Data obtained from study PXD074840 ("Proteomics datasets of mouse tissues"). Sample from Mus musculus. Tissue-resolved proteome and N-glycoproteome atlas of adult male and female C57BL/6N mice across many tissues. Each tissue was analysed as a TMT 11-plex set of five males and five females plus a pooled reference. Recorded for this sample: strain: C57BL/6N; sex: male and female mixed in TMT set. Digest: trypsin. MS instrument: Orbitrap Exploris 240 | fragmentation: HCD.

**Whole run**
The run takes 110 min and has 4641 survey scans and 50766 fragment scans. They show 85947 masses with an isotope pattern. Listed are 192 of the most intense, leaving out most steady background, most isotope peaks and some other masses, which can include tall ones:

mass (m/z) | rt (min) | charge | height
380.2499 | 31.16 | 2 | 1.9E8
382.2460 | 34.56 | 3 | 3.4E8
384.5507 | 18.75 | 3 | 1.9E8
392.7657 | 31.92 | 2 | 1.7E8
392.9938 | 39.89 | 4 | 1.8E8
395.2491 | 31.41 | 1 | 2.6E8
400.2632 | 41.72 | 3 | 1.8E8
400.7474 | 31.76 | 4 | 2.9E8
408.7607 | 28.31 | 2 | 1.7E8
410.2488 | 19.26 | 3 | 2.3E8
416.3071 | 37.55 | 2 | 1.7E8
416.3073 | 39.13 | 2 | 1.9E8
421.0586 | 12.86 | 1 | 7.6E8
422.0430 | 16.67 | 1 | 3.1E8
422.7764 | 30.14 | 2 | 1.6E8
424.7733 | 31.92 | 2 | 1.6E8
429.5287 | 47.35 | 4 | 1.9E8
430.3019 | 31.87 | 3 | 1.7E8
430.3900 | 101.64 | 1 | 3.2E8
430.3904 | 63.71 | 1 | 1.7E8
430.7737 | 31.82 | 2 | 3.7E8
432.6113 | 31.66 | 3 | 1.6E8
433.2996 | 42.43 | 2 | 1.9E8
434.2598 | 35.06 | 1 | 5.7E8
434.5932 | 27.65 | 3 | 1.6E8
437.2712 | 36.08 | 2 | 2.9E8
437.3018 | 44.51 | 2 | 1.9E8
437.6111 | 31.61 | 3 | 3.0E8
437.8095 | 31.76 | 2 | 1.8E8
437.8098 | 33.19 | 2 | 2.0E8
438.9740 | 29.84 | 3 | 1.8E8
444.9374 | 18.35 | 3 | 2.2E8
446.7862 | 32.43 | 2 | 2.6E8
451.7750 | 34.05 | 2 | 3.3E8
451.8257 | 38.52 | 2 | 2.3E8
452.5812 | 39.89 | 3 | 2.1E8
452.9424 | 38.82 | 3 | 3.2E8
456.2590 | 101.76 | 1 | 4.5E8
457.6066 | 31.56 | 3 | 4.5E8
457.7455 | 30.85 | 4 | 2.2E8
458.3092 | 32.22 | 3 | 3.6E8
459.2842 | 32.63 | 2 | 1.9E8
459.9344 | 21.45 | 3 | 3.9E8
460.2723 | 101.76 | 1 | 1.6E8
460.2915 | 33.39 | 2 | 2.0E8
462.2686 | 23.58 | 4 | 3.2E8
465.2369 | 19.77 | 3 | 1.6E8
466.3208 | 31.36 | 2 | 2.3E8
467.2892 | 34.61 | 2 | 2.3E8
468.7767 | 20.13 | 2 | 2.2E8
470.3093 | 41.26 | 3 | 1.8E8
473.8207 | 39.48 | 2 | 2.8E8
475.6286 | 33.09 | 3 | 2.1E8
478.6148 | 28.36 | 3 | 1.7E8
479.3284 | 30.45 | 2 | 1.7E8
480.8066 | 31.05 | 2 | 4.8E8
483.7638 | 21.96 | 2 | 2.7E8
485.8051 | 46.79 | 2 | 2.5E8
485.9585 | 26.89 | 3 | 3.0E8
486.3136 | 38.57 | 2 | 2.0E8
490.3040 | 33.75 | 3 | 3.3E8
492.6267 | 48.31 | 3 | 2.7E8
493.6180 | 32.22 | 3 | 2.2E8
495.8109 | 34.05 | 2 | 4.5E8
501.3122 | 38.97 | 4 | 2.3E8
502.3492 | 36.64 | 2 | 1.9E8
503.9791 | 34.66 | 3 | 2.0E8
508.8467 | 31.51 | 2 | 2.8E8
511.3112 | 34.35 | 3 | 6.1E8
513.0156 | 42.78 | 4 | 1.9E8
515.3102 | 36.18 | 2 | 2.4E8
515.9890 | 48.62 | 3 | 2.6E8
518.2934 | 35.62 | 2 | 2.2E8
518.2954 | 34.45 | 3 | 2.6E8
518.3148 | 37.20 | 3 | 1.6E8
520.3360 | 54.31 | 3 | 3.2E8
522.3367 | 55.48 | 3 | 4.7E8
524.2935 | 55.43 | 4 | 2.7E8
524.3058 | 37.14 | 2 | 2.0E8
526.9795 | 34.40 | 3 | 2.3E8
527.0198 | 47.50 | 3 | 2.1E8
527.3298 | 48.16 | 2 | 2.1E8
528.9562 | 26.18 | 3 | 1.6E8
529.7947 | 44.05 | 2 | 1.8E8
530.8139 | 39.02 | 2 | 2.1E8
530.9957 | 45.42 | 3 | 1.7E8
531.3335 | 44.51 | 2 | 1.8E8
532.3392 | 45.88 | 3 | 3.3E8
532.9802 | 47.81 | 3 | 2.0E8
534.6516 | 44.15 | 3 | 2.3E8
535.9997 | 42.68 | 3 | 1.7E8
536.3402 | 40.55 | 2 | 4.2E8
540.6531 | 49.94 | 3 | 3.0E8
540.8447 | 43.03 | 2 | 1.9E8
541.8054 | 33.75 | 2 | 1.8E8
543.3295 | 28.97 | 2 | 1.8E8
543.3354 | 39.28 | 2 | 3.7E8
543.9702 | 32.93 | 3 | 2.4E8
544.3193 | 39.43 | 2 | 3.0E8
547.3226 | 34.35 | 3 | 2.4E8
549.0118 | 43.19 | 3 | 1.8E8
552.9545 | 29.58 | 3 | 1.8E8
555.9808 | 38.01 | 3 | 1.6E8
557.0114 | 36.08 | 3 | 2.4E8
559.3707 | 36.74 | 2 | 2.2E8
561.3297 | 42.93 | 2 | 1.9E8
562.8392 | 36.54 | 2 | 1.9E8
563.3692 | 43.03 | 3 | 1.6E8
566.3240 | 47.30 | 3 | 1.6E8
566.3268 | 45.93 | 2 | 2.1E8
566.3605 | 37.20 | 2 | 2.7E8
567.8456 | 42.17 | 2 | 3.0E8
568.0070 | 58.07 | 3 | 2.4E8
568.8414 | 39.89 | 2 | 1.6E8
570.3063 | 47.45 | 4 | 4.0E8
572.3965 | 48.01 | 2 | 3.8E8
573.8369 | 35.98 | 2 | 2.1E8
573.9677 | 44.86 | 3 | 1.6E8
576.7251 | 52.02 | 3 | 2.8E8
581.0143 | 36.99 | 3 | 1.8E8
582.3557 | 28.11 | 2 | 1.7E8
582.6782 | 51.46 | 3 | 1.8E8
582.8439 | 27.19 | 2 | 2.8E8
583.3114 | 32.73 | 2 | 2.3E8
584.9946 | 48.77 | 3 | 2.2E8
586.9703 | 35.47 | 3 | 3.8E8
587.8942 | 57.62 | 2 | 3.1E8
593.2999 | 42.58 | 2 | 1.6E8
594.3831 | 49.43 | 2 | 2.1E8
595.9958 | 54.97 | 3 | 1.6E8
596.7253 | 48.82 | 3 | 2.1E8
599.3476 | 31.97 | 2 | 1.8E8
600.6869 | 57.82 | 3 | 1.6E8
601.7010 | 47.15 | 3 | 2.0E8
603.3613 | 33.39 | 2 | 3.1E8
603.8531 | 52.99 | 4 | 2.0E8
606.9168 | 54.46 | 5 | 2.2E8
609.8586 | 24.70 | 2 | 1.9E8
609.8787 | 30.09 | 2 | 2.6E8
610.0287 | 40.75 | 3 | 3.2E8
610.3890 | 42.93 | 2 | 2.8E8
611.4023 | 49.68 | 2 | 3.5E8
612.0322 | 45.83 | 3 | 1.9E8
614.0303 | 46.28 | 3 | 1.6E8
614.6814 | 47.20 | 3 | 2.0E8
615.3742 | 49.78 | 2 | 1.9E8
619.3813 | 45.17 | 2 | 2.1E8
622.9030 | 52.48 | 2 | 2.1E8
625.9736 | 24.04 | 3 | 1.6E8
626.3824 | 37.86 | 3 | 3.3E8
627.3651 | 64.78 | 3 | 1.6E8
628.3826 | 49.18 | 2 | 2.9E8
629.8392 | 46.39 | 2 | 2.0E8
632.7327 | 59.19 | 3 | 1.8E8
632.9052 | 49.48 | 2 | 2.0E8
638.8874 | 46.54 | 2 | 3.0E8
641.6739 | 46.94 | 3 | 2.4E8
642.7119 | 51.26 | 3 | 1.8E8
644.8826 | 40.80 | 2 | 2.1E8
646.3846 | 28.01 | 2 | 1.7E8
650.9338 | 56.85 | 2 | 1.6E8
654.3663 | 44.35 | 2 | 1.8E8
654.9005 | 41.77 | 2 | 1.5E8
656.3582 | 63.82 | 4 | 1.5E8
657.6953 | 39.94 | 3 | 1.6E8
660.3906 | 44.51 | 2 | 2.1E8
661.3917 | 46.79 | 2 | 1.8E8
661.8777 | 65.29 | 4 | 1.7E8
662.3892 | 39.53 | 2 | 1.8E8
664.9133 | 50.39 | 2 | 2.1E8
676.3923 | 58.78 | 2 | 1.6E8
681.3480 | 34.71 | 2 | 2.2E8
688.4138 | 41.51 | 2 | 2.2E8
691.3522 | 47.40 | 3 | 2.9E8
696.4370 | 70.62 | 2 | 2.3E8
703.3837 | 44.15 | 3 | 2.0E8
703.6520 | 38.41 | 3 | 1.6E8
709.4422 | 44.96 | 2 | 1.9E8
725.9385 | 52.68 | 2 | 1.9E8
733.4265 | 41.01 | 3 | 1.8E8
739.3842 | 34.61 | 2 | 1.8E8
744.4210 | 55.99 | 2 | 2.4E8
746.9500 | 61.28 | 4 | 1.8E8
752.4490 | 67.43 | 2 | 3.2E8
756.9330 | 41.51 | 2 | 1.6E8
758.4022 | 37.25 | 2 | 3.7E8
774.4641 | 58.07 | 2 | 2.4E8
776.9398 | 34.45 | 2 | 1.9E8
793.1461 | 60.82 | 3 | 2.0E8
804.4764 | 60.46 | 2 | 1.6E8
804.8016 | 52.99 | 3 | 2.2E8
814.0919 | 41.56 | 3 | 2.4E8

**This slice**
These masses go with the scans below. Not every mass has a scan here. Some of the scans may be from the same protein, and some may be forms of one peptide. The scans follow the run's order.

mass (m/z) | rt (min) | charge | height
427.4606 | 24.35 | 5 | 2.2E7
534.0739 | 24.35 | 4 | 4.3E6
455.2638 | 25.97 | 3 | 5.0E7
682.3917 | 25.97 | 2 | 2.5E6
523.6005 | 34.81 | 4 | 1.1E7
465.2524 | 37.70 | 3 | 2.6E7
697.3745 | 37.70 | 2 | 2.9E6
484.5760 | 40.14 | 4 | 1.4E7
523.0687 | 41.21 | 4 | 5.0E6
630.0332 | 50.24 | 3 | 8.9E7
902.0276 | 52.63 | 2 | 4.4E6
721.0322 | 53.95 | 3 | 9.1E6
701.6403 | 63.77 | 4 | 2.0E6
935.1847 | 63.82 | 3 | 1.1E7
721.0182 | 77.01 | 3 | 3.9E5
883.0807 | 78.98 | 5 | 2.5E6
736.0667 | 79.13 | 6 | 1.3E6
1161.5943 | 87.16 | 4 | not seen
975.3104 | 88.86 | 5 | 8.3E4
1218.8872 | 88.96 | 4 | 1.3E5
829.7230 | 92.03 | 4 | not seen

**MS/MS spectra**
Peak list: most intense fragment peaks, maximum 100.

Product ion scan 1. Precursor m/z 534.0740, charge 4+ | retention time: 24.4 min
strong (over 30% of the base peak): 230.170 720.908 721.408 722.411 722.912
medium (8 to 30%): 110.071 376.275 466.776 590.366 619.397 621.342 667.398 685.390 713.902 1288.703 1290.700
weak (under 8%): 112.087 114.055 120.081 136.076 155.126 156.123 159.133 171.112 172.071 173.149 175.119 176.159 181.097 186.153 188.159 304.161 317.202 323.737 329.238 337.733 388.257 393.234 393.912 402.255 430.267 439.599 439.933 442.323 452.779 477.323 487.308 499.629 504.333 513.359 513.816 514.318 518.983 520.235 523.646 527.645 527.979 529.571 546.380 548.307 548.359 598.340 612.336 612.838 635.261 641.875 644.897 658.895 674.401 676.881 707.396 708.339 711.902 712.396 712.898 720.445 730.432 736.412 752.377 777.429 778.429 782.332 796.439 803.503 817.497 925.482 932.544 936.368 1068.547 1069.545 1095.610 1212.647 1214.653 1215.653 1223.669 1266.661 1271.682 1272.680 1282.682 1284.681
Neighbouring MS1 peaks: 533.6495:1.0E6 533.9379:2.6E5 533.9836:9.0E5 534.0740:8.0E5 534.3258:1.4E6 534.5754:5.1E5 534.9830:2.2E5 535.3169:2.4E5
Marked peaks:
376.275	y1
477.323	y2
548.359	y3
619.397	y4
720.445	y5
817.497	y6
329.238	b1
442.323	b2
513.359	b3
590.366	b7^2
393.912	b7^3
658.895	b8^2
439.599	b8^3
529.571	precursor-H2O^4
110.071	H immonium
230.170	cleaved tag
439.933	b8^3 isotope
Suggested sequence: [TMT6plex]-VIAHGK[TMT6plex]DHPTAATK[TMT6plex]
Conf.: highly likely
Protein: Pyruvate carboxylase, mitochondrial (Pc, Q05920)

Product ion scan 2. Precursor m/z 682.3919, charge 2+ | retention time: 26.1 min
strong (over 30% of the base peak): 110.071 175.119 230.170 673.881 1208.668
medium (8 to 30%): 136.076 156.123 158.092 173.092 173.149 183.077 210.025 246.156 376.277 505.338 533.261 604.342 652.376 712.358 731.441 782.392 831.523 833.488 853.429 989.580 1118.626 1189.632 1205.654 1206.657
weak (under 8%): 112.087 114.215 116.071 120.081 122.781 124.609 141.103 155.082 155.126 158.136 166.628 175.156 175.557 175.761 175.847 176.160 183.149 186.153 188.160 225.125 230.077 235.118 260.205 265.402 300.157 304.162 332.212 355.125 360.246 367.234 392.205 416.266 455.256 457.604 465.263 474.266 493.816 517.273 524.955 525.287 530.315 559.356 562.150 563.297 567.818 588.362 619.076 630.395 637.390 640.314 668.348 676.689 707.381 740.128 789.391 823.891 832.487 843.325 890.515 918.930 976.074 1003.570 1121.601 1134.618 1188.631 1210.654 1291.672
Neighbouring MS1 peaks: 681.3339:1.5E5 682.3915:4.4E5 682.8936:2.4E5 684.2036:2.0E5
Marked peaks:
175.119	y1
246.156	y2
474.266	y4
831.523	y5
416.266	y5^2
1003.570	y7
533.261	b3
890.515	b4
989.580	b5
1118.626	b6
158.092	y1-NH3
465.263	y6-NH3^2
673.881	precursor-NH3^2
300.157	internal-VEA
530.315	internal-GDK[TMT6plex]
112.087	R-NH3 immonium
230.170	cleaved tag
Suggested sequence: [TMT6plex]-MGDK[TMT6plex]VEAR
Conf.: almost certain
Protein: Pyruvate carboxylase, mitochondrial (Pc, Q05920)

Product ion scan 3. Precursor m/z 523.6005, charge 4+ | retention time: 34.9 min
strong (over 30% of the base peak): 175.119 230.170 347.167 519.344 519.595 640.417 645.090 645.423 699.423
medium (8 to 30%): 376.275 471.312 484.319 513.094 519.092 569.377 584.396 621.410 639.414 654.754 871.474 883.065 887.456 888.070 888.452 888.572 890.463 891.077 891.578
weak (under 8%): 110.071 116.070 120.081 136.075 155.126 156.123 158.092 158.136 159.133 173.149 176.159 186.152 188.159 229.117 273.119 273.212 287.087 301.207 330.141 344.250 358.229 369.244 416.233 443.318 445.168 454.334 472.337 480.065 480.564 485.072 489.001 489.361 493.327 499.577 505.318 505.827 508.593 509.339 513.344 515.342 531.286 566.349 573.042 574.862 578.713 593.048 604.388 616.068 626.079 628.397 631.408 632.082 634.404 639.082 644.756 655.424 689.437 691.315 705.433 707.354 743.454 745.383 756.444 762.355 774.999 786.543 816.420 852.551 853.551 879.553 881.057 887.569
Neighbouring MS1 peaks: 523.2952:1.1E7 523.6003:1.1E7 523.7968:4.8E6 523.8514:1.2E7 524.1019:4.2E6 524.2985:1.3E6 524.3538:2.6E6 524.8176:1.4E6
Marked peaks:
376.275	y1
472.337	y4^2
569.377	y8^3
628.397	b3
574.862	b5^2
566.349	b5-NH3^2
519.092	precursor-H2O^4
519.344	precursor-NH3^4
136.075	Y immonium
230.170	cleaved tag
519.595	precursor-NH3^4 isotope
Suggested sequence: [TMT6plex]-RLEYK[TMT6plex]PIK[TMT6plex]K[TMT6plex]
Conf.: highly likely
Protein: Pyruvate carboxylase, mitochondrial (Pc, Q05920)
Likely also present: [TMT6plex]-AGLLDGDR, charge 2, m/z 523.29; its peaks: y1 175.119, y3 347.167, b2 358.229, b3 471.312, b4 584.396, b5 699.423, y7 745.383, b6 756.444, b7 871.474

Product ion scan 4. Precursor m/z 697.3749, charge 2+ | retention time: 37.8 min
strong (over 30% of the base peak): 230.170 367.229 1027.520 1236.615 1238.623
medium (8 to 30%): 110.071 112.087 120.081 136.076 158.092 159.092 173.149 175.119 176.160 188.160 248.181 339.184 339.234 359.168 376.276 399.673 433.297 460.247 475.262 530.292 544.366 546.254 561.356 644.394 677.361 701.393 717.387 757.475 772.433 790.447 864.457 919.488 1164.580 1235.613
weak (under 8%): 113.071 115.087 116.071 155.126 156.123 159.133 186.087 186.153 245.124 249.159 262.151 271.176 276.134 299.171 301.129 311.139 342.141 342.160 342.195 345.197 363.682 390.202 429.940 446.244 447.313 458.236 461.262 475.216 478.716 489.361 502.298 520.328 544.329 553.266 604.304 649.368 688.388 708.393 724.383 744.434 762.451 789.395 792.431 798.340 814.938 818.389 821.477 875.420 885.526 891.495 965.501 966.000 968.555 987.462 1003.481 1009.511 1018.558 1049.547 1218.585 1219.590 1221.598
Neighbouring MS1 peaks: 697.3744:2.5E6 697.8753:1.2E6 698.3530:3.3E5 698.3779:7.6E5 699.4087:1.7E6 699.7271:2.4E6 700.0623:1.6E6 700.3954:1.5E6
Marked peaks:
175.119	y1
262.151	y2
475.262	y4
604.304	y5
717.387	y6
864.457	y7
1027.520	y8
367.229	b1
530.292	b2
677.361	b3
790.447	b4
919.488	b5
460.247	b5^2
1018.558	b6
158.092	y1-NH3
245.124	y2-NH3
359.168	y3-NH3
458.236	y4-NH3
1009.511	y8-H2O
772.433	b4-H2O
339.234	a1
502.298	a2
649.368	a3
762.451	a4
891.495	a5
390.202	internal-FIE
553.266	internal-YFIE
110.071	H immonium
112.087	R-NH3 immonium
120.081	F immonium
136.076	Y immonium
230.170	cleaved tag
Suggested sequence: [TMT6plex]-HYFIEVNSR
Conf.: almost certain
Protein: Pyruvate carboxylase, mitochondrial (Pc, Q05920)

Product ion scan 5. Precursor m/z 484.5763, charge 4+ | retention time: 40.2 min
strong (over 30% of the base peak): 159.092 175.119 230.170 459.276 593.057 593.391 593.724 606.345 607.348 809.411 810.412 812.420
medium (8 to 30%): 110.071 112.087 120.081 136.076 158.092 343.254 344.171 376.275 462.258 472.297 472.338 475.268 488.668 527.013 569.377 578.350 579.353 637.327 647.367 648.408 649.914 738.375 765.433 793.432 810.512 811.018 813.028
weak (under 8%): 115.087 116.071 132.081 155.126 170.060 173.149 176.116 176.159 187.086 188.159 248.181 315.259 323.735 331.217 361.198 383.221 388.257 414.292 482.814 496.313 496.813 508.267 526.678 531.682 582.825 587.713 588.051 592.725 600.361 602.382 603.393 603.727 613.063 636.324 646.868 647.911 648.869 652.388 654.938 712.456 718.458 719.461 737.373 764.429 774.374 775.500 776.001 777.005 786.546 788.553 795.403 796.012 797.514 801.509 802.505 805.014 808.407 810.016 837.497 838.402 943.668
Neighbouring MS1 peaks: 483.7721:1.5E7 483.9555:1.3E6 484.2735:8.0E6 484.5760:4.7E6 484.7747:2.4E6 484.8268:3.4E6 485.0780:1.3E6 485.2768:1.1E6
Relative to scan 3, the neutral mass is about 156.10 Da lighter. Shared peaks include that scan's y1 and y4^2. Moved by the same mass, divided by the ion's charge: that scan's b3 to 472.297 (b2 here), b5^2 to 496.813 (b4^2 here).
Marked peaks:
376.275	y1
943.668	y4
472.338	y4^2
488.668	y6^3
531.682	y7^3
343.254	b1
472.297	b2
496.813	b4^2
315.259	a1
136.076	Y immonium
230.170	cleaved tag
Suggested sequence: [TMT6plex]-LEYK[TMT6plex]PIK[TMT6plex]K[TMT6plex]
Conf.: highly likely
Protein: Pyruvate carboxylase, mitochondrial (Pc, Q05920)

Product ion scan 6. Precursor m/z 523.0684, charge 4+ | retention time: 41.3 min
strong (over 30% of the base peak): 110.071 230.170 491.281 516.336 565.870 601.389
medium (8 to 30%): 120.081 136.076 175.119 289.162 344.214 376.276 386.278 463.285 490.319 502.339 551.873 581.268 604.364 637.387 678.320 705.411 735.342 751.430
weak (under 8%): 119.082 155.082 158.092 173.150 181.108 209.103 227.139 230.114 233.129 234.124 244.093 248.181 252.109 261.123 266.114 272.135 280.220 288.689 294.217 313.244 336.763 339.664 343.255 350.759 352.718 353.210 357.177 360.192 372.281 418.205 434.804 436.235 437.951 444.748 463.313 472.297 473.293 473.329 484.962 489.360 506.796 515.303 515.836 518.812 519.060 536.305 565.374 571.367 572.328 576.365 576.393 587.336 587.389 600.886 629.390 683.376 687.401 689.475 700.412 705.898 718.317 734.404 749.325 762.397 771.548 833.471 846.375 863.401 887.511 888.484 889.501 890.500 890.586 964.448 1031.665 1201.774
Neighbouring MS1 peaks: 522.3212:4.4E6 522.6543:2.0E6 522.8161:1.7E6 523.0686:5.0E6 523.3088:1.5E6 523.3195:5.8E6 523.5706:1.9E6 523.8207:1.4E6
Marked peaks:
376.276	y1
490.319	y2
637.387	y3
751.430	y4
888.484	y5
444.748	y5^2
294.217	b1^2
350.759	b2^2
771.548	b3
386.278	b3^2
434.804	b4^2
1031.665	b5
516.336	b5^2
565.870	b6^2
1201.774	b7
601.389	b7^2
484.962	b9^3
473.293	y2-NH3
734.404	y4-NH3
436.235	y5-NH3^2
518.812	precursor-NH3^4
181.108	internal-AH-CO
209.103	internal-AH
233.129	internal-PY-CO
252.109	internal-HN
261.123	internal-PY
360.192	internal-PYV
110.071	H immonium
120.081	F immonium
136.076	Y immonium
230.170	cleaved tag
519.060	precursor-NH3^4 isotope
Suggested sequence: [TMT6plex]-K[TMT6plex]IAPYVAHNFNK[TMT6plex]
Conf.: almost certain
Protein: Pyruvate carboxylase, mitochondrial (Pc, Q05920)

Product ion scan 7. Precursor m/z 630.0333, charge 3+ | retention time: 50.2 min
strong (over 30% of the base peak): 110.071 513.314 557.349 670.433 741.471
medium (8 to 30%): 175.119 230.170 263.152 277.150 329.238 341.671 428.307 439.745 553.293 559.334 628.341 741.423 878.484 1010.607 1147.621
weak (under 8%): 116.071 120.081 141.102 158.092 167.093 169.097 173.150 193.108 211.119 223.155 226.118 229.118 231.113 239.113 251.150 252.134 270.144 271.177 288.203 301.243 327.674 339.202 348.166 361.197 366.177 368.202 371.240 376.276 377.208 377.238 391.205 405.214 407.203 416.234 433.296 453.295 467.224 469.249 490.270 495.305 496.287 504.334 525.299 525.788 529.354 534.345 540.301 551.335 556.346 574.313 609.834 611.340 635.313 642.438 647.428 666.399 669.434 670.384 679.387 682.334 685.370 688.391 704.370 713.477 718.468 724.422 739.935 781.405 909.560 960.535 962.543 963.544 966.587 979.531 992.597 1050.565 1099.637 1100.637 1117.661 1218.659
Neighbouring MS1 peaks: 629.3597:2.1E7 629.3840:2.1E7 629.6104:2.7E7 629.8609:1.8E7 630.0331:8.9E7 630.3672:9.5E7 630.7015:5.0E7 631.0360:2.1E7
Marked peaks:
175.119	y1
288.203	y2
513.314	y4
628.341	y5
741.423	y6
878.484	y7
439.745	y7^2
979.531	y8
490.270	y8^2
1050.565	y9
525.788	y9^2
1147.621	y10
574.313	y10^2
1218.659	y11
609.834	y11^2
329.238	b1
428.307	b2
557.349	b3
670.433	b4
741.471	b5
909.560	b7
1010.607	b8
688.391	b11^2
158.092	y1-NH3
271.177	y2-NH3
495.305	y4-H2O
496.287	y4-NH3
992.597	b8-H2O
679.387	b11-H2O^2
301.243	a1
529.354	a3
642.438	a4
713.477	a5
141.102	internal-AP-CO
169.097	internal-AP
211.119	internal-TH-CO
223.155	internal-HL-CO
226.118	internal-PQ
229.118	internal-VE
239.113	internal-TH
251.150	internal-HL
252.134	internal-PAT-H2O
270.144	internal-PAT
339.202	internal-PQL
366.177	internal-HLD
407.203	internal-PATH
467.224	internal-THLD
635.313	internal-PATHLD
110.071	H immonium
230.170	cleaved tag
Suggested sequence: [TMT6plex]-VVEIAPATHLDPQLR
Conf.: almost certain
Protein: Pyruvate carboxylase, mitochondrial (Pc, Q05920)
Likely also present: [TMT6plex]-EGHEVVGVFTIPDK[TMT6plex]DGK[TMT6plex], charge 4, m/z 629.36; its peaks: y1 376.276, b2 416.234, y2 433.296, b3 553.293, b4 682.334, b5 781.405, y6 1117.661

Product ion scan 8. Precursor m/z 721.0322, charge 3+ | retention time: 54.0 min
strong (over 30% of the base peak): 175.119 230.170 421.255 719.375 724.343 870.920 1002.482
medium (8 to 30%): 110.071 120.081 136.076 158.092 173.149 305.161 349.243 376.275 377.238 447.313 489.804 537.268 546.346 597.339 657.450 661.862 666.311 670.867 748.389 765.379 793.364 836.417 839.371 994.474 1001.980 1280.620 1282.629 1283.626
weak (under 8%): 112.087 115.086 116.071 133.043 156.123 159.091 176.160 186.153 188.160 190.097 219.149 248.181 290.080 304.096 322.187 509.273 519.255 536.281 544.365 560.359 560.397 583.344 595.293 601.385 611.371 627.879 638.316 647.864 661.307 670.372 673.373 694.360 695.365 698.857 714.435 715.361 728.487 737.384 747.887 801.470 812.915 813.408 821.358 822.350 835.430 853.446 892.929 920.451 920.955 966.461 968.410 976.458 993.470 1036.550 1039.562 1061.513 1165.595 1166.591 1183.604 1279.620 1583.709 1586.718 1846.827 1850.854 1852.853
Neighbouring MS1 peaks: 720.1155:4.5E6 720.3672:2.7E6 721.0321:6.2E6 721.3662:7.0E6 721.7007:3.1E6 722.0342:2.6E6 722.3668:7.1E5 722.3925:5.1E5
Marked peaks:
175.119	y1
322.187	y2
421.255	y3
536.281	y4
724.343	y6
839.371	y7
968.410	y8
698.857	y10^2
748.389	y11^2
812.915	y12^2
892.929	y13^2
377.238	b1
537.268	b2
666.311	b3
765.379	b4
836.417	b5
597.339	b6^2
661.862	b7^2
719.375	b8^2
747.887	b9^2
813.408	b10^2
870.920	b11^2
920.451	b12^2
158.092	y1-NH3
305.161	y2-NH3
821.358	y7-H2O
822.350	y7-NH3
519.255	b2-H2O
349.243	a1
509.273	a2
638.316	a3
737.384	a4
715.361	precursor-NH3^3
290.080	internal-C[Carbamidomethyl]E
304.096	internal-N[Deamidated]GM
673.373	internal-AK[TMT6plex]EN[Deamidated]
112.087	R-NH3 immonium
120.081	F immonium
133.043	C(cam) immonium
230.170	cleaved tag
920.955	b12^2 isotope
Suggested sequence: [TMT6plex]-FC[Carbamidomethyl]EVAK[TMT6plex]EN[Deamidated]GMDVFR
Conf.: almost certain
Protein: Pyruvate carboxylase, mitochondrial (Pc, Q05920)

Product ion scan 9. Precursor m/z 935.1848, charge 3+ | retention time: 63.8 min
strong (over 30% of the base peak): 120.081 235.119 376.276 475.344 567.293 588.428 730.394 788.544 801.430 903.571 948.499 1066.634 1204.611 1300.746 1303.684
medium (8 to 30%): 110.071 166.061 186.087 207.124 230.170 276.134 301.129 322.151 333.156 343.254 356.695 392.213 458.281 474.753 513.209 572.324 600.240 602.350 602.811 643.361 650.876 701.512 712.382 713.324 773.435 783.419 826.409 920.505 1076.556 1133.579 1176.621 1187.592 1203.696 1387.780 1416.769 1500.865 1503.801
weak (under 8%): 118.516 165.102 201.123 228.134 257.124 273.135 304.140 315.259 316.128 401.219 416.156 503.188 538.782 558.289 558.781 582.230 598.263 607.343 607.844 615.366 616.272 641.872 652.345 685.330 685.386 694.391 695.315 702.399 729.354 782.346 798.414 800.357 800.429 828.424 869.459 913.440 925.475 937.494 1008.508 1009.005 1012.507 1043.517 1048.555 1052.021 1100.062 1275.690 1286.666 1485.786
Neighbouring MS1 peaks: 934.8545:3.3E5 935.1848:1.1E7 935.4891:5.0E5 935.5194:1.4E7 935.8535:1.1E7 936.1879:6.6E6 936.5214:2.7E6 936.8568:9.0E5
Marked peaks:
376.276	y1
475.344	y2
588.428	y3
701.512	y4
788.544	y5
903.571	y6
1066.634	y7
1203.696	y8
602.350	y8^2
1300.746	y9
650.876	y9^2
1387.780	y10
694.391	y10^2
1500.865	y11
343.254	b1
458.281	b2
572.324	b3
643.361	b4
730.394	b5
801.430	b6
948.499	b7
1076.556	b8
1133.579	b9
1204.611	b10
1303.684	b11
1416.769	b12
1503.801	b13
869.459	b15^2
1008.508	b17^2
1052.021	b18^2
641.872	y9-H2O^2
685.386	y10-H2O^2
712.382	b5-H2O
783.419	b6-H2O
1187.592	b10-NH3
1286.666	b11-NH3
1485.786	b13-H2O
1043.517	b18-NH3^2
315.259	a1
615.366	a4
702.399	a5
773.435	a6
920.505	a7
1176.621	a10
1275.690	a11
186.087	internal-NA
201.123	internal-IS
207.124	internal-PH-CO
228.134	internal-GAV
235.119	internal-PH
257.124	internal-QGA
273.135	internal-HY-CO
276.134	internal-FQ
301.129	internal-HY
304.140	internal-SPH-H2O
322.151	internal-SPH
333.156	internal-FQG
416.156	internal-HYD
503.188	internal-HYDS
513.209	internal-PHYD
600.240	internal-PHYDS
713.324	internal-PHYDSL
110.071	H immonium
120.081	F immonium
230.170	cleaved tag
1009.005	b17^2 isotope
Suggested sequence: [TMT6plex]-LDNASAFQGAVISPHYDSLLVK[TMT6plex]
Conf.: almost certain
Protein: Pyruvate carboxylase, mitochondrial (Pc, Q05920)

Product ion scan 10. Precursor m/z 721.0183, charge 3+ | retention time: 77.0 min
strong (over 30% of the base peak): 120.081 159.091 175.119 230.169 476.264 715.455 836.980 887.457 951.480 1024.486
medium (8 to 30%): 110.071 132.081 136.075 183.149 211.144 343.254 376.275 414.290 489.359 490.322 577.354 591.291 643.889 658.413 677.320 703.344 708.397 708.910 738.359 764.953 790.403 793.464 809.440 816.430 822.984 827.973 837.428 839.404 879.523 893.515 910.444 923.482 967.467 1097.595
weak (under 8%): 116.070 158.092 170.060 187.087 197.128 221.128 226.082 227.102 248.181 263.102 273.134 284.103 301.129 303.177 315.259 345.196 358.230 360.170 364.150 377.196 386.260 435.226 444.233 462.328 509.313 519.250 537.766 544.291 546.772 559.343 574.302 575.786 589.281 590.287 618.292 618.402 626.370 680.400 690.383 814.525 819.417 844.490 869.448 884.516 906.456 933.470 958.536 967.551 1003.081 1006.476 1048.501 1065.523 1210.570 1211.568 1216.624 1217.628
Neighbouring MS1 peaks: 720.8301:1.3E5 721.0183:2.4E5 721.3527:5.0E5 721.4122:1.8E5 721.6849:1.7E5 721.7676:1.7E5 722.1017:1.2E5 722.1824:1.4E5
Marked peaks:
175.119	y1
377.196	y3
476.264	y4
591.291	y5
738.359	y6
839.404	y7
910.444	y8
967.467	y9
1024.486	y10
1210.570	y11
343.254	b1
490.322	b2
577.354	b3
708.397	b4
951.480	b6
158.092	y1-NH3
360.170	y3-NH3
1006.476	y10-H2O
559.343	b3-H2O
690.383	b4-H2O
933.470	b6-H2O
315.259	a1
462.328	a2
680.400	a4
923.482	a6
263.102	internal-FD
273.134	internal-NW-CO
301.129	internal-NW
364.150	internal-TFD
120.081	F immonium
159.091	W immonium
230.169	cleaved tag
1211.568	y11 isotope
Suggested sequence: [TMT6plex]-LFSMENWGGATFDVAMR
Conf.: almost certain
Protein: Pyruvate carboxylase, mitochondrial (Pc, Q05920)

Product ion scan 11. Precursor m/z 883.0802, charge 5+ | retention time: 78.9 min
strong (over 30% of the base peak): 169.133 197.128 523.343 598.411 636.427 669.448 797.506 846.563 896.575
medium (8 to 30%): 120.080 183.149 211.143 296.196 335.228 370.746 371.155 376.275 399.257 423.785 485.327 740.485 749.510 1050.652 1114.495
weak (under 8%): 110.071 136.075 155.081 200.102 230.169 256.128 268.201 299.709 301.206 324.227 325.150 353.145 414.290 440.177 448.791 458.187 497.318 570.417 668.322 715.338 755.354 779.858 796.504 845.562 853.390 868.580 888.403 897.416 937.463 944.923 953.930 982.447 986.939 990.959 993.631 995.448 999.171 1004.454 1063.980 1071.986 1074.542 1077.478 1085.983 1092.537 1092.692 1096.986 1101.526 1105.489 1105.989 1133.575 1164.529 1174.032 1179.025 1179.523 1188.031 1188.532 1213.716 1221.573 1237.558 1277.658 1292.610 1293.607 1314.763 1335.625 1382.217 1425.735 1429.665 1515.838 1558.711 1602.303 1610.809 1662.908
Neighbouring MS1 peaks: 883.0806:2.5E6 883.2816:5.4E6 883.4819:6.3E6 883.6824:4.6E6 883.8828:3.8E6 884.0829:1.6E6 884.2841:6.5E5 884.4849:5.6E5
Marked peaks:
376.275	y1
523.343	y2
636.427	y3
749.510	y4
846.563	y5
423.785	y5^2
497.318	y6^2
1050.652	y7
1213.716	y8
1314.763	y9
1515.838	y11
1662.908	y12
1133.575	y17^2
1382.217	y22^2
1425.735	y23^2
1610.809	y27^2
301.206	b1
414.290	b2
485.327	b3
598.411	b4
669.448	b5
740.485	b6
797.506	b7
896.575	b8
993.631	b9
1092.692	b10
1602.303	y27-NH3^2
570.417	a4
868.580	a8
155.081	internal-PG
169.133	internal-VP-CO
183.149	internal-PI-CO
197.128	internal-VP
200.102	internal-AAG
211.143	internal-PI
256.128	internal-PGT
296.196	internal-VPV
324.227	internal-PII
371.155	internal-PGTD
458.187	internal-PGTDS
110.071	H immonium
120.080	F immonium
136.075	Y immonium
230.169	cleaved tag
Suggested sequence: [TMT6plex]-AIAIAAGVPVVPGTDSPISSLHEAHEFSNTYGFPIIFK[TMT6plex]
Conf.: almost certain
Protein: a variant or close relative of Pyruvate carboxylase, mitochondrial (Pc, Q05920)

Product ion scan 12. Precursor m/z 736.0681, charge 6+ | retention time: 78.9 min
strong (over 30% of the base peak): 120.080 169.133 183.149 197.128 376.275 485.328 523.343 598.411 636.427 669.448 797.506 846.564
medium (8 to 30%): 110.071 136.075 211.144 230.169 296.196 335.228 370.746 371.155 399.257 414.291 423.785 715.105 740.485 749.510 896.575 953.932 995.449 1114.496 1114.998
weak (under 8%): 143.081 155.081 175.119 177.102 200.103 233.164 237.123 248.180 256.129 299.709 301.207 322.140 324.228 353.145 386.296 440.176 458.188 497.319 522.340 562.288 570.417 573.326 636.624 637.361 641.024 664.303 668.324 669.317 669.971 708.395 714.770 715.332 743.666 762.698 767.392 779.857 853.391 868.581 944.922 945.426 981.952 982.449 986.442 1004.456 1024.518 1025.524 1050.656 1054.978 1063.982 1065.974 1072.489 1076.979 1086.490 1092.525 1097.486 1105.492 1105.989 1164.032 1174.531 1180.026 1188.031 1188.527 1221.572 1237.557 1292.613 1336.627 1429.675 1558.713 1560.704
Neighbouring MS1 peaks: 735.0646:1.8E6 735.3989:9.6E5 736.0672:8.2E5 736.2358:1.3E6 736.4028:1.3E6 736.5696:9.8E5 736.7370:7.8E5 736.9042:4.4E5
Same neutral mass as scan 11, in a different charge state and at about the same time. Shared peaks include that scan's y1, y2, y3, y4, y5, y5^2, y6^2 and y7.
Marked peaks:
376.275	y1
523.343	y2
636.427	y3
749.510	y4
846.564	y5
423.785	y5^2
497.319	y6^2
1050.656	y7
301.207	b1
414.291	b2
485.328	b3
598.411	b4
669.448	b5
740.485	b6
797.506	b7
896.575	b8
386.296	a2
570.417	a4
868.581	a8
143.081	internal-AA
155.081	internal-PG
169.133	internal-VP-CO
183.149	internal-PI-CO
197.128	internal-VP
200.103	internal-AAG
211.144	internal-PI
256.129	internal-PGT
296.196	internal-VPV
322.140	internal-TYG
324.228	internal-PII
371.155	internal-PGTD
458.188	internal-PGTDS
110.071	H immonium
120.080	F immonium
136.075	Y immonium
230.169	cleaved tag
Suggested sequence: [TMT6plex]-AIAIAAGVPVVPGTDSPISSLHEAHEFSNTYGFPIIFK[TMT6plex]
Conf.: highly likely
Protein: a variant or close relative of Pyruvate carboxylase, mitochondrial (Pc, Q05920)

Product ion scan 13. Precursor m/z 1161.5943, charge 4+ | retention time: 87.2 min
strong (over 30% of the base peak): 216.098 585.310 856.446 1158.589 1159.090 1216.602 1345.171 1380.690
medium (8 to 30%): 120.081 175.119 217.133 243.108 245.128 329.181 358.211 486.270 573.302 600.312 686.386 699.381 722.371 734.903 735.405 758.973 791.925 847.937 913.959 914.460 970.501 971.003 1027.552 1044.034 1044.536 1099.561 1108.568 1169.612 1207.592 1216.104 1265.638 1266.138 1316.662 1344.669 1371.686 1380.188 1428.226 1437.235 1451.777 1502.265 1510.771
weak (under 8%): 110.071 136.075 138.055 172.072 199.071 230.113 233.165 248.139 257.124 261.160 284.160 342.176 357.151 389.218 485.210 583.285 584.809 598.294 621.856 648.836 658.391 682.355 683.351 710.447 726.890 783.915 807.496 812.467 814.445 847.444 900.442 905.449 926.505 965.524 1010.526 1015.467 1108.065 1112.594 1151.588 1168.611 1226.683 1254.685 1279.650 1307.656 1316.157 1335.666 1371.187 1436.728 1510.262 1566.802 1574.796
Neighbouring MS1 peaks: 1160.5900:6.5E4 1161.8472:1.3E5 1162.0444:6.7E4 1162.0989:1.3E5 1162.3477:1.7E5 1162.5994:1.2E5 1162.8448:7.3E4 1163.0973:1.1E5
Marked peaks:
175.119	y1
585.310	y5
621.856	y10^2
734.903	y12^2
791.925	y13^2
856.446	y14^2
913.959	y15^2
970.501	y16^2
1044.034	y17^2
1108.065	y18^2
1158.589	y19^2
1216.104	y20^2
1265.638	y21^2
1316.157	y22^2
1344.669	y23^2
1380.188	y24^2
1436.728	y25^2
1510.262	y26^2
216.098	b2
329.181	b3
573.302	b5
686.386	b6
814.445	b7
1027.552	b9
1254.685	b11
965.524	y8-NH3
1112.594	y9-NH3
1451.777	y12-NH3
847.444	y14-H2O^2
847.937	y14-NH3^2
905.449	y15-NH3^2
1099.561	y18-NH3^2
1207.592	y20-NH3^2
1307.656	y22-NH3^2
1335.666	y23-H2O^2
1371.187	y24-H2O^2
1371.686	y24-NH3^2
1428.226	y25-NH3^2
199.071	b2-NH3
1010.526	b9-NH3
658.391	a6
1226.683	a11
217.133	internal-PF-CO
230.113	internal-TQ
233.165	internal-FL-CO
243.108	internal-QN
245.128	internal-PF
257.124	internal-QQ
261.160	internal-FL
342.176	internal-QNV
357.151	internal-NNQ
358.211	internal-IPF
389.218	internal-FLQ
485.210	internal-NNQQ
486.270	internal-PFLQ
600.312	internal-PFLQN
699.381	internal-PFLQNV
120.081	F immonium
735.405	y12^2 isotope
914.460	y15^2 isotope
971.003	y16^2 isotope
1044.536	y17^2 isotope
1108.568	y18^2 isotope
1159.090	y19^2 isotope
1216.602	y20^2 isotope
1266.138	y21^2 isotope
1316.662	y22^2 isotope
1380.690	y24^2 isotope
1510.771	y26^2 isotope
Suggested sequence: TNIPFLQNVLNNQQFLAGTVDTQFIDENPELFQLRPAQNR
Conf.: almost certain
Protein: Pyruvate carboxylase, mitochondrial (Pc, Q05920)

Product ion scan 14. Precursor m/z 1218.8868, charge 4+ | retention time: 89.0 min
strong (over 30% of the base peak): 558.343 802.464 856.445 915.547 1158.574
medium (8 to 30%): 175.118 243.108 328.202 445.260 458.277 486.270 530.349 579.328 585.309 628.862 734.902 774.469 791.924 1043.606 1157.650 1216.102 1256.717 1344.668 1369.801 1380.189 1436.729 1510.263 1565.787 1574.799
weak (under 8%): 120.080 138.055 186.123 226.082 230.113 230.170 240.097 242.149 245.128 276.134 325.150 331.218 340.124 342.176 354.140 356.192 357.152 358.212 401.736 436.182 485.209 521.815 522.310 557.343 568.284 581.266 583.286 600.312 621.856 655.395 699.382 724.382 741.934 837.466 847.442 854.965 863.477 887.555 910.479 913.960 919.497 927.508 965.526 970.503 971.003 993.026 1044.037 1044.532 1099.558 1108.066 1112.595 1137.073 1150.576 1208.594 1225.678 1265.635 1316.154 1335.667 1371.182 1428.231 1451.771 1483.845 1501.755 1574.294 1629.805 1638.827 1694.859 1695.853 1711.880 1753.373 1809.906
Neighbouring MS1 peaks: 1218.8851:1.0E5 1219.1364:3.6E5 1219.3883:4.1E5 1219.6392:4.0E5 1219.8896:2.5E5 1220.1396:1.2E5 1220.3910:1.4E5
Relative to scan 13, the neutral mass is about 229.17 Da heavier. The peaks in common include scan 13's y18^2, y20^2, y21^2, y22^2, y23^2, y24^2, y25^2 and y26^2. Moved by the same mass: scan 13's b2 to 445.260, b3 to 558.343, b5 to 802.464, b6 to 915.547, b7 to 1043.606.
Marked peaks:
175.118	y1
585.309	y5
621.856	y10^2
734.902	y12^2
791.924	y13^2
1711.880	y14
856.445	y14^2
913.960	y15^2
970.503	y16^2
1044.037	y17^2
1108.066	y18^2
1216.102	y20^2
1265.635	y21^2
1316.154	y22^2
1344.668	y23^2
1380.189	y24^2
1436.729	y25^2
1510.263	y26^2
1574.294	y27^2
331.218	b1
445.260	b2
558.343	b3
655.395	b4
802.464	b5
915.547	b6
1043.606	b7
1157.650	b8
1256.717	b9
1369.801	b10
1483.845	b11
568.284	y5-NH3
724.382	y6-NH3
837.466	y7-NH3
965.526	y8-NH3
1112.595	y9-NH3
1225.678	y10-NH3
1451.771	y12-NH3
1694.859	y14-NH3
847.442	y14-H2O^2
1099.558	y18-NH3^2
1335.667	y23-H2O^2
1371.182	y24-H2O^2
1501.755	y26-NH3^2
1629.805	y28-NH3^2
530.349	a3
774.469	a5
887.555	a6
230.113	internal-TQ
242.149	internal-LQ
243.108	internal-QN
245.128	internal-PF
276.134	internal-QF
342.176	internal-QNV
356.192	internal-LQN
357.152	internal-NNQ
358.212	internal-IPF
485.209	internal-NNQQ
486.270	internal-PFLQ
600.312	internal-PFLQN
699.382	internal-PFLQNV
120.080	F immonium
230.170	cleaved tag
971.003	y16^2 isotope
1044.532	y17^2 isotope
1574.799	y27^2 isotope
1695.853	y14-NH3 isotope
Suggested sequence: [TMT6plex]-TNIPFLQNVLNNQQFLAGTVDTQFIDENPELFQLRPAQNR
Conf.: almost certain
Protein: Pyruvate carboxylase, mitochondrial (Pc, Q05920)

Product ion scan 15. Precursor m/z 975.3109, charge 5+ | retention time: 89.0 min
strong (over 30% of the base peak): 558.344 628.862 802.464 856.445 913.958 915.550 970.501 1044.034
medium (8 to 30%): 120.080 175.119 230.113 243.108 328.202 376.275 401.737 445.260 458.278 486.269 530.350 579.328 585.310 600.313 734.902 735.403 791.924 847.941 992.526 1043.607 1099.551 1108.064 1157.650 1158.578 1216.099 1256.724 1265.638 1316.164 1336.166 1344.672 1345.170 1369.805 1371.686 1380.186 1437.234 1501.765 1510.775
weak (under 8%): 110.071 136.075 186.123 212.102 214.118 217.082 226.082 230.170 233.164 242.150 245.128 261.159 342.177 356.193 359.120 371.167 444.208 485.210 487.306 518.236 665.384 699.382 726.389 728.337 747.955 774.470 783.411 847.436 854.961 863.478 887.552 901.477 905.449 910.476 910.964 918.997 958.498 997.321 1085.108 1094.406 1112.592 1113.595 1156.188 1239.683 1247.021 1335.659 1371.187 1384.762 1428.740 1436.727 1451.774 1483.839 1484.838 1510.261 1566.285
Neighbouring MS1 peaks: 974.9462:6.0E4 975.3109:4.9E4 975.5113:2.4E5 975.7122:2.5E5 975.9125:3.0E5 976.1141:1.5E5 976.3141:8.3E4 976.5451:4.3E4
The same neutral mass as scan 14, in a different charge state and at about the same time. The peaks in common include scan 14's y18^2, y20^2, y21^2, y22^2, y23^2, y24^2, y25^2 and y26^2.
Marked peaks:
175.119	y1
585.310	y5
734.902	y12^2
791.924	y13^2
856.445	y14^2
913.958	y15^2
970.501	y16^2
1044.034	y17^2
1108.064	y18^2
1158.578	y19^2
1216.099	y20^2
1265.638	y21^2
1316.164	y22^2
1344.672	y23^2
1380.186	y24^2
1436.727	y25^2
1510.261	y26^2
445.260	b2
558.344	b3
802.464	b5
915.550	b6
1043.607	b7
1157.650	b8
1256.724	b9
1369.805	b10
1483.839	b11
1112.592	y9-NH3
1451.774	y12-NH3
726.389	y12-NH3^2
783.411	y13-NH3^2
847.436	y14-H2O^2
905.449	y15-NH3^2
1099.551	y18-NH3^2
1335.659	y23-H2O^2
1336.166	y23-NH3^2
1371.187	y24-H2O^2
1371.686	y24-NH3^2
1239.683	b9-NH3
530.350	a3
774.470	a5
887.552	a6
186.123	internal-NV-CO
212.102	internal-NP
214.118	internal-NV
217.082	internal-DT
230.113	internal-TQ
233.164	internal-FL-CO
242.150	internal-LQ
243.108	internal-QN
245.128	internal-PF
261.159	internal-FL
342.177	internal-QNV
356.193	internal-LQN
359.120	internal-DEN
371.167	internal-NQQ
444.208	internal-VDTQ
485.210	internal-NNQQ
486.269	internal-PFLQ
518.236	internal-NQQF
600.313	internal-PFLQN
699.382	internal-PFLQNV
120.080	F immonium
230.170	cleaved tag
735.403	y12^2 isotope
847.941	y14-H2O^2 isotope
1113.595	y9-NH3 isotope
1345.170	y23^2 isotope
1437.234	y25^2 isotope
1484.838	b11 isotope
1510.775	y26^2 isotope
Suggested sequence: [TMT6plex]-TNIPFLQNVLNNQQFLAGTVDTQFIDENPELFQLRPAQNR
Conf.: almost certain
Protein: Pyruvate carboxylase, mitochondrial (Pc, Q05920)

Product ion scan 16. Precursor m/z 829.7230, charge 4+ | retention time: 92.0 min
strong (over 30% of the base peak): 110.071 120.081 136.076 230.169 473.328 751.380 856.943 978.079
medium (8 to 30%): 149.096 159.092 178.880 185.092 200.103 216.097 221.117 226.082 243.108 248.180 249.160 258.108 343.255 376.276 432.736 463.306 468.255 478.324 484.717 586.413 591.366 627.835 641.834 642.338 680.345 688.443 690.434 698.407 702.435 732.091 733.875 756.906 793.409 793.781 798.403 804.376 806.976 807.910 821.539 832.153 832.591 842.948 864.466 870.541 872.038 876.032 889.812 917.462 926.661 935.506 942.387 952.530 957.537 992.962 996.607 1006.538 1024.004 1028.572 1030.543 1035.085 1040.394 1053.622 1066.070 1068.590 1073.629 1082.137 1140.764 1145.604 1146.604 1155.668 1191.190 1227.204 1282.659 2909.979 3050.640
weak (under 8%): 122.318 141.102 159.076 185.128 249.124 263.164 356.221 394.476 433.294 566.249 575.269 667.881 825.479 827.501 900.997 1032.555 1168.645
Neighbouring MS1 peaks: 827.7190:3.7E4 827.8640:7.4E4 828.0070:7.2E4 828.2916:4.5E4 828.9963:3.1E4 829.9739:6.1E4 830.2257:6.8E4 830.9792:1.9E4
Marked peaks:
688.443	y7^2
876.032	y10^2
996.607	y13^2
1053.622	y14^2
1082.137	y15^2
1155.668	y16^2
1191.190	y17^2
680.345	b4
751.380	b5
864.466	b6
935.506	b7
1006.538	b8
1073.629	y15-NH3^2
243.108	internal-NGA
120.081	F immonium
136.076	Y immonium
230.169	cleaved tag
Suggested sequence: [TMT6plex]-AYSEALAAFGNGALFVEK[TMT6plex]FIEK[TMT6plex]PR
Conf.: highly likely
Protein: Pyruvate carboxylase, mitochondrial (Pc, Q05920)

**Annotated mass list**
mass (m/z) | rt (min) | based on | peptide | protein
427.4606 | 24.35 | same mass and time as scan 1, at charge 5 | [TMT6plex]-VIAHGK[TMT6plex]DHPTAATK[TMT6plex] | Pc
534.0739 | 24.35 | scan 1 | [TMT6plex]-VIAHGK[TMT6plex]DHPTAATK[TMT6plex] | Pc
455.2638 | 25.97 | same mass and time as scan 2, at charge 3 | [TMT6plex]-MGDK[TMT6plex]VEAR | Pc
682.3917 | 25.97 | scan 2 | [TMT6plex]-MGDK[TMT6plex]VEAR | Pc
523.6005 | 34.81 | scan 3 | [TMT6plex]-RLEYK[TMT6plex]PIK[TMT6plex]K[TMT6plex] | Pc
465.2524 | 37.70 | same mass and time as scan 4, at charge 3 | [TMT6plex]-HYFIEVNSR | Pc
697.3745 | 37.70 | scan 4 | [TMT6plex]-HYFIEVNSR | Pc
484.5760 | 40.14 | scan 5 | [TMT6plex]-LEYK[TMT6plex]PIK[TMT6plex]K[TMT6plex] | Pc
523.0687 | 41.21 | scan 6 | [TMT6plex]-K[TMT6plex]IAPYVAHNFNK[TMT6plex] | Pc
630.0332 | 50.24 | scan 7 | [TMT6plex]-VVEIAPATHLDPQLR | Pc
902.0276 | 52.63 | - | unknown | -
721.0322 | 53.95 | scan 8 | [TMT6plex]-FC[Carbamidomethyl]EVAK[TMT6plex]EN[Deamidated]GMDVFR | Pc
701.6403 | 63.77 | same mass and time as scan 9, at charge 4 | [TMT6plex]-LDNASAFQGAVISPHYDSLLVK[TMT6plex] | Pc
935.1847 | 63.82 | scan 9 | [TMT6plex]-LDNASAFQGAVISPHYDSLLVK[TMT6plex] | Pc
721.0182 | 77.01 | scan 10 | [TMT6plex]-LFSMENWGGATFDVAMR | Pc
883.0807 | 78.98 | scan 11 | [TMT6plex]-AIAIAAGVPVVPGTDSPISSLHEAHEFSNTYGFPIIFK[TMT6plex] | a variant or close relative of Pc
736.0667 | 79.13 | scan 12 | [TMT6plex]-AIAIAAGVPVVPGTDSPISSLHEAHEFSNTYGFPIIFK[TMT6plex] | a variant or close relative of Pc
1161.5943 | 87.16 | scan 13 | TNIPFLQNVLNNQQFLAGTVDTQFIDENPELFQLRPAQNR | Pc
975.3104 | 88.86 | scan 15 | [TMT6plex]-TNIPFLQNVLNNQQFLAGTVDTQFIDENPELFQLRPAQNR | Pc
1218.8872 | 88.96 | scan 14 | [TMT6plex]-TNIPFLQNVLNNQQFLAGTVDTQFIDENPELFQLRPAQNR | Pc
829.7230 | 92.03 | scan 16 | [TMT6plex]-AYSEALAAFGNGALFVEK[TMT6plex]FIEK[TMT6plex]PR | Pc

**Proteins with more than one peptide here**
- Scans 1, 2, 3, 4, 5, 6, 7, 8, 9, 10, 11, 12, 13, 14, 15 and 16: 13 peptides of Pyruvate carboxylase, mitochondrial (Pc, Q05920) or of its close relatives.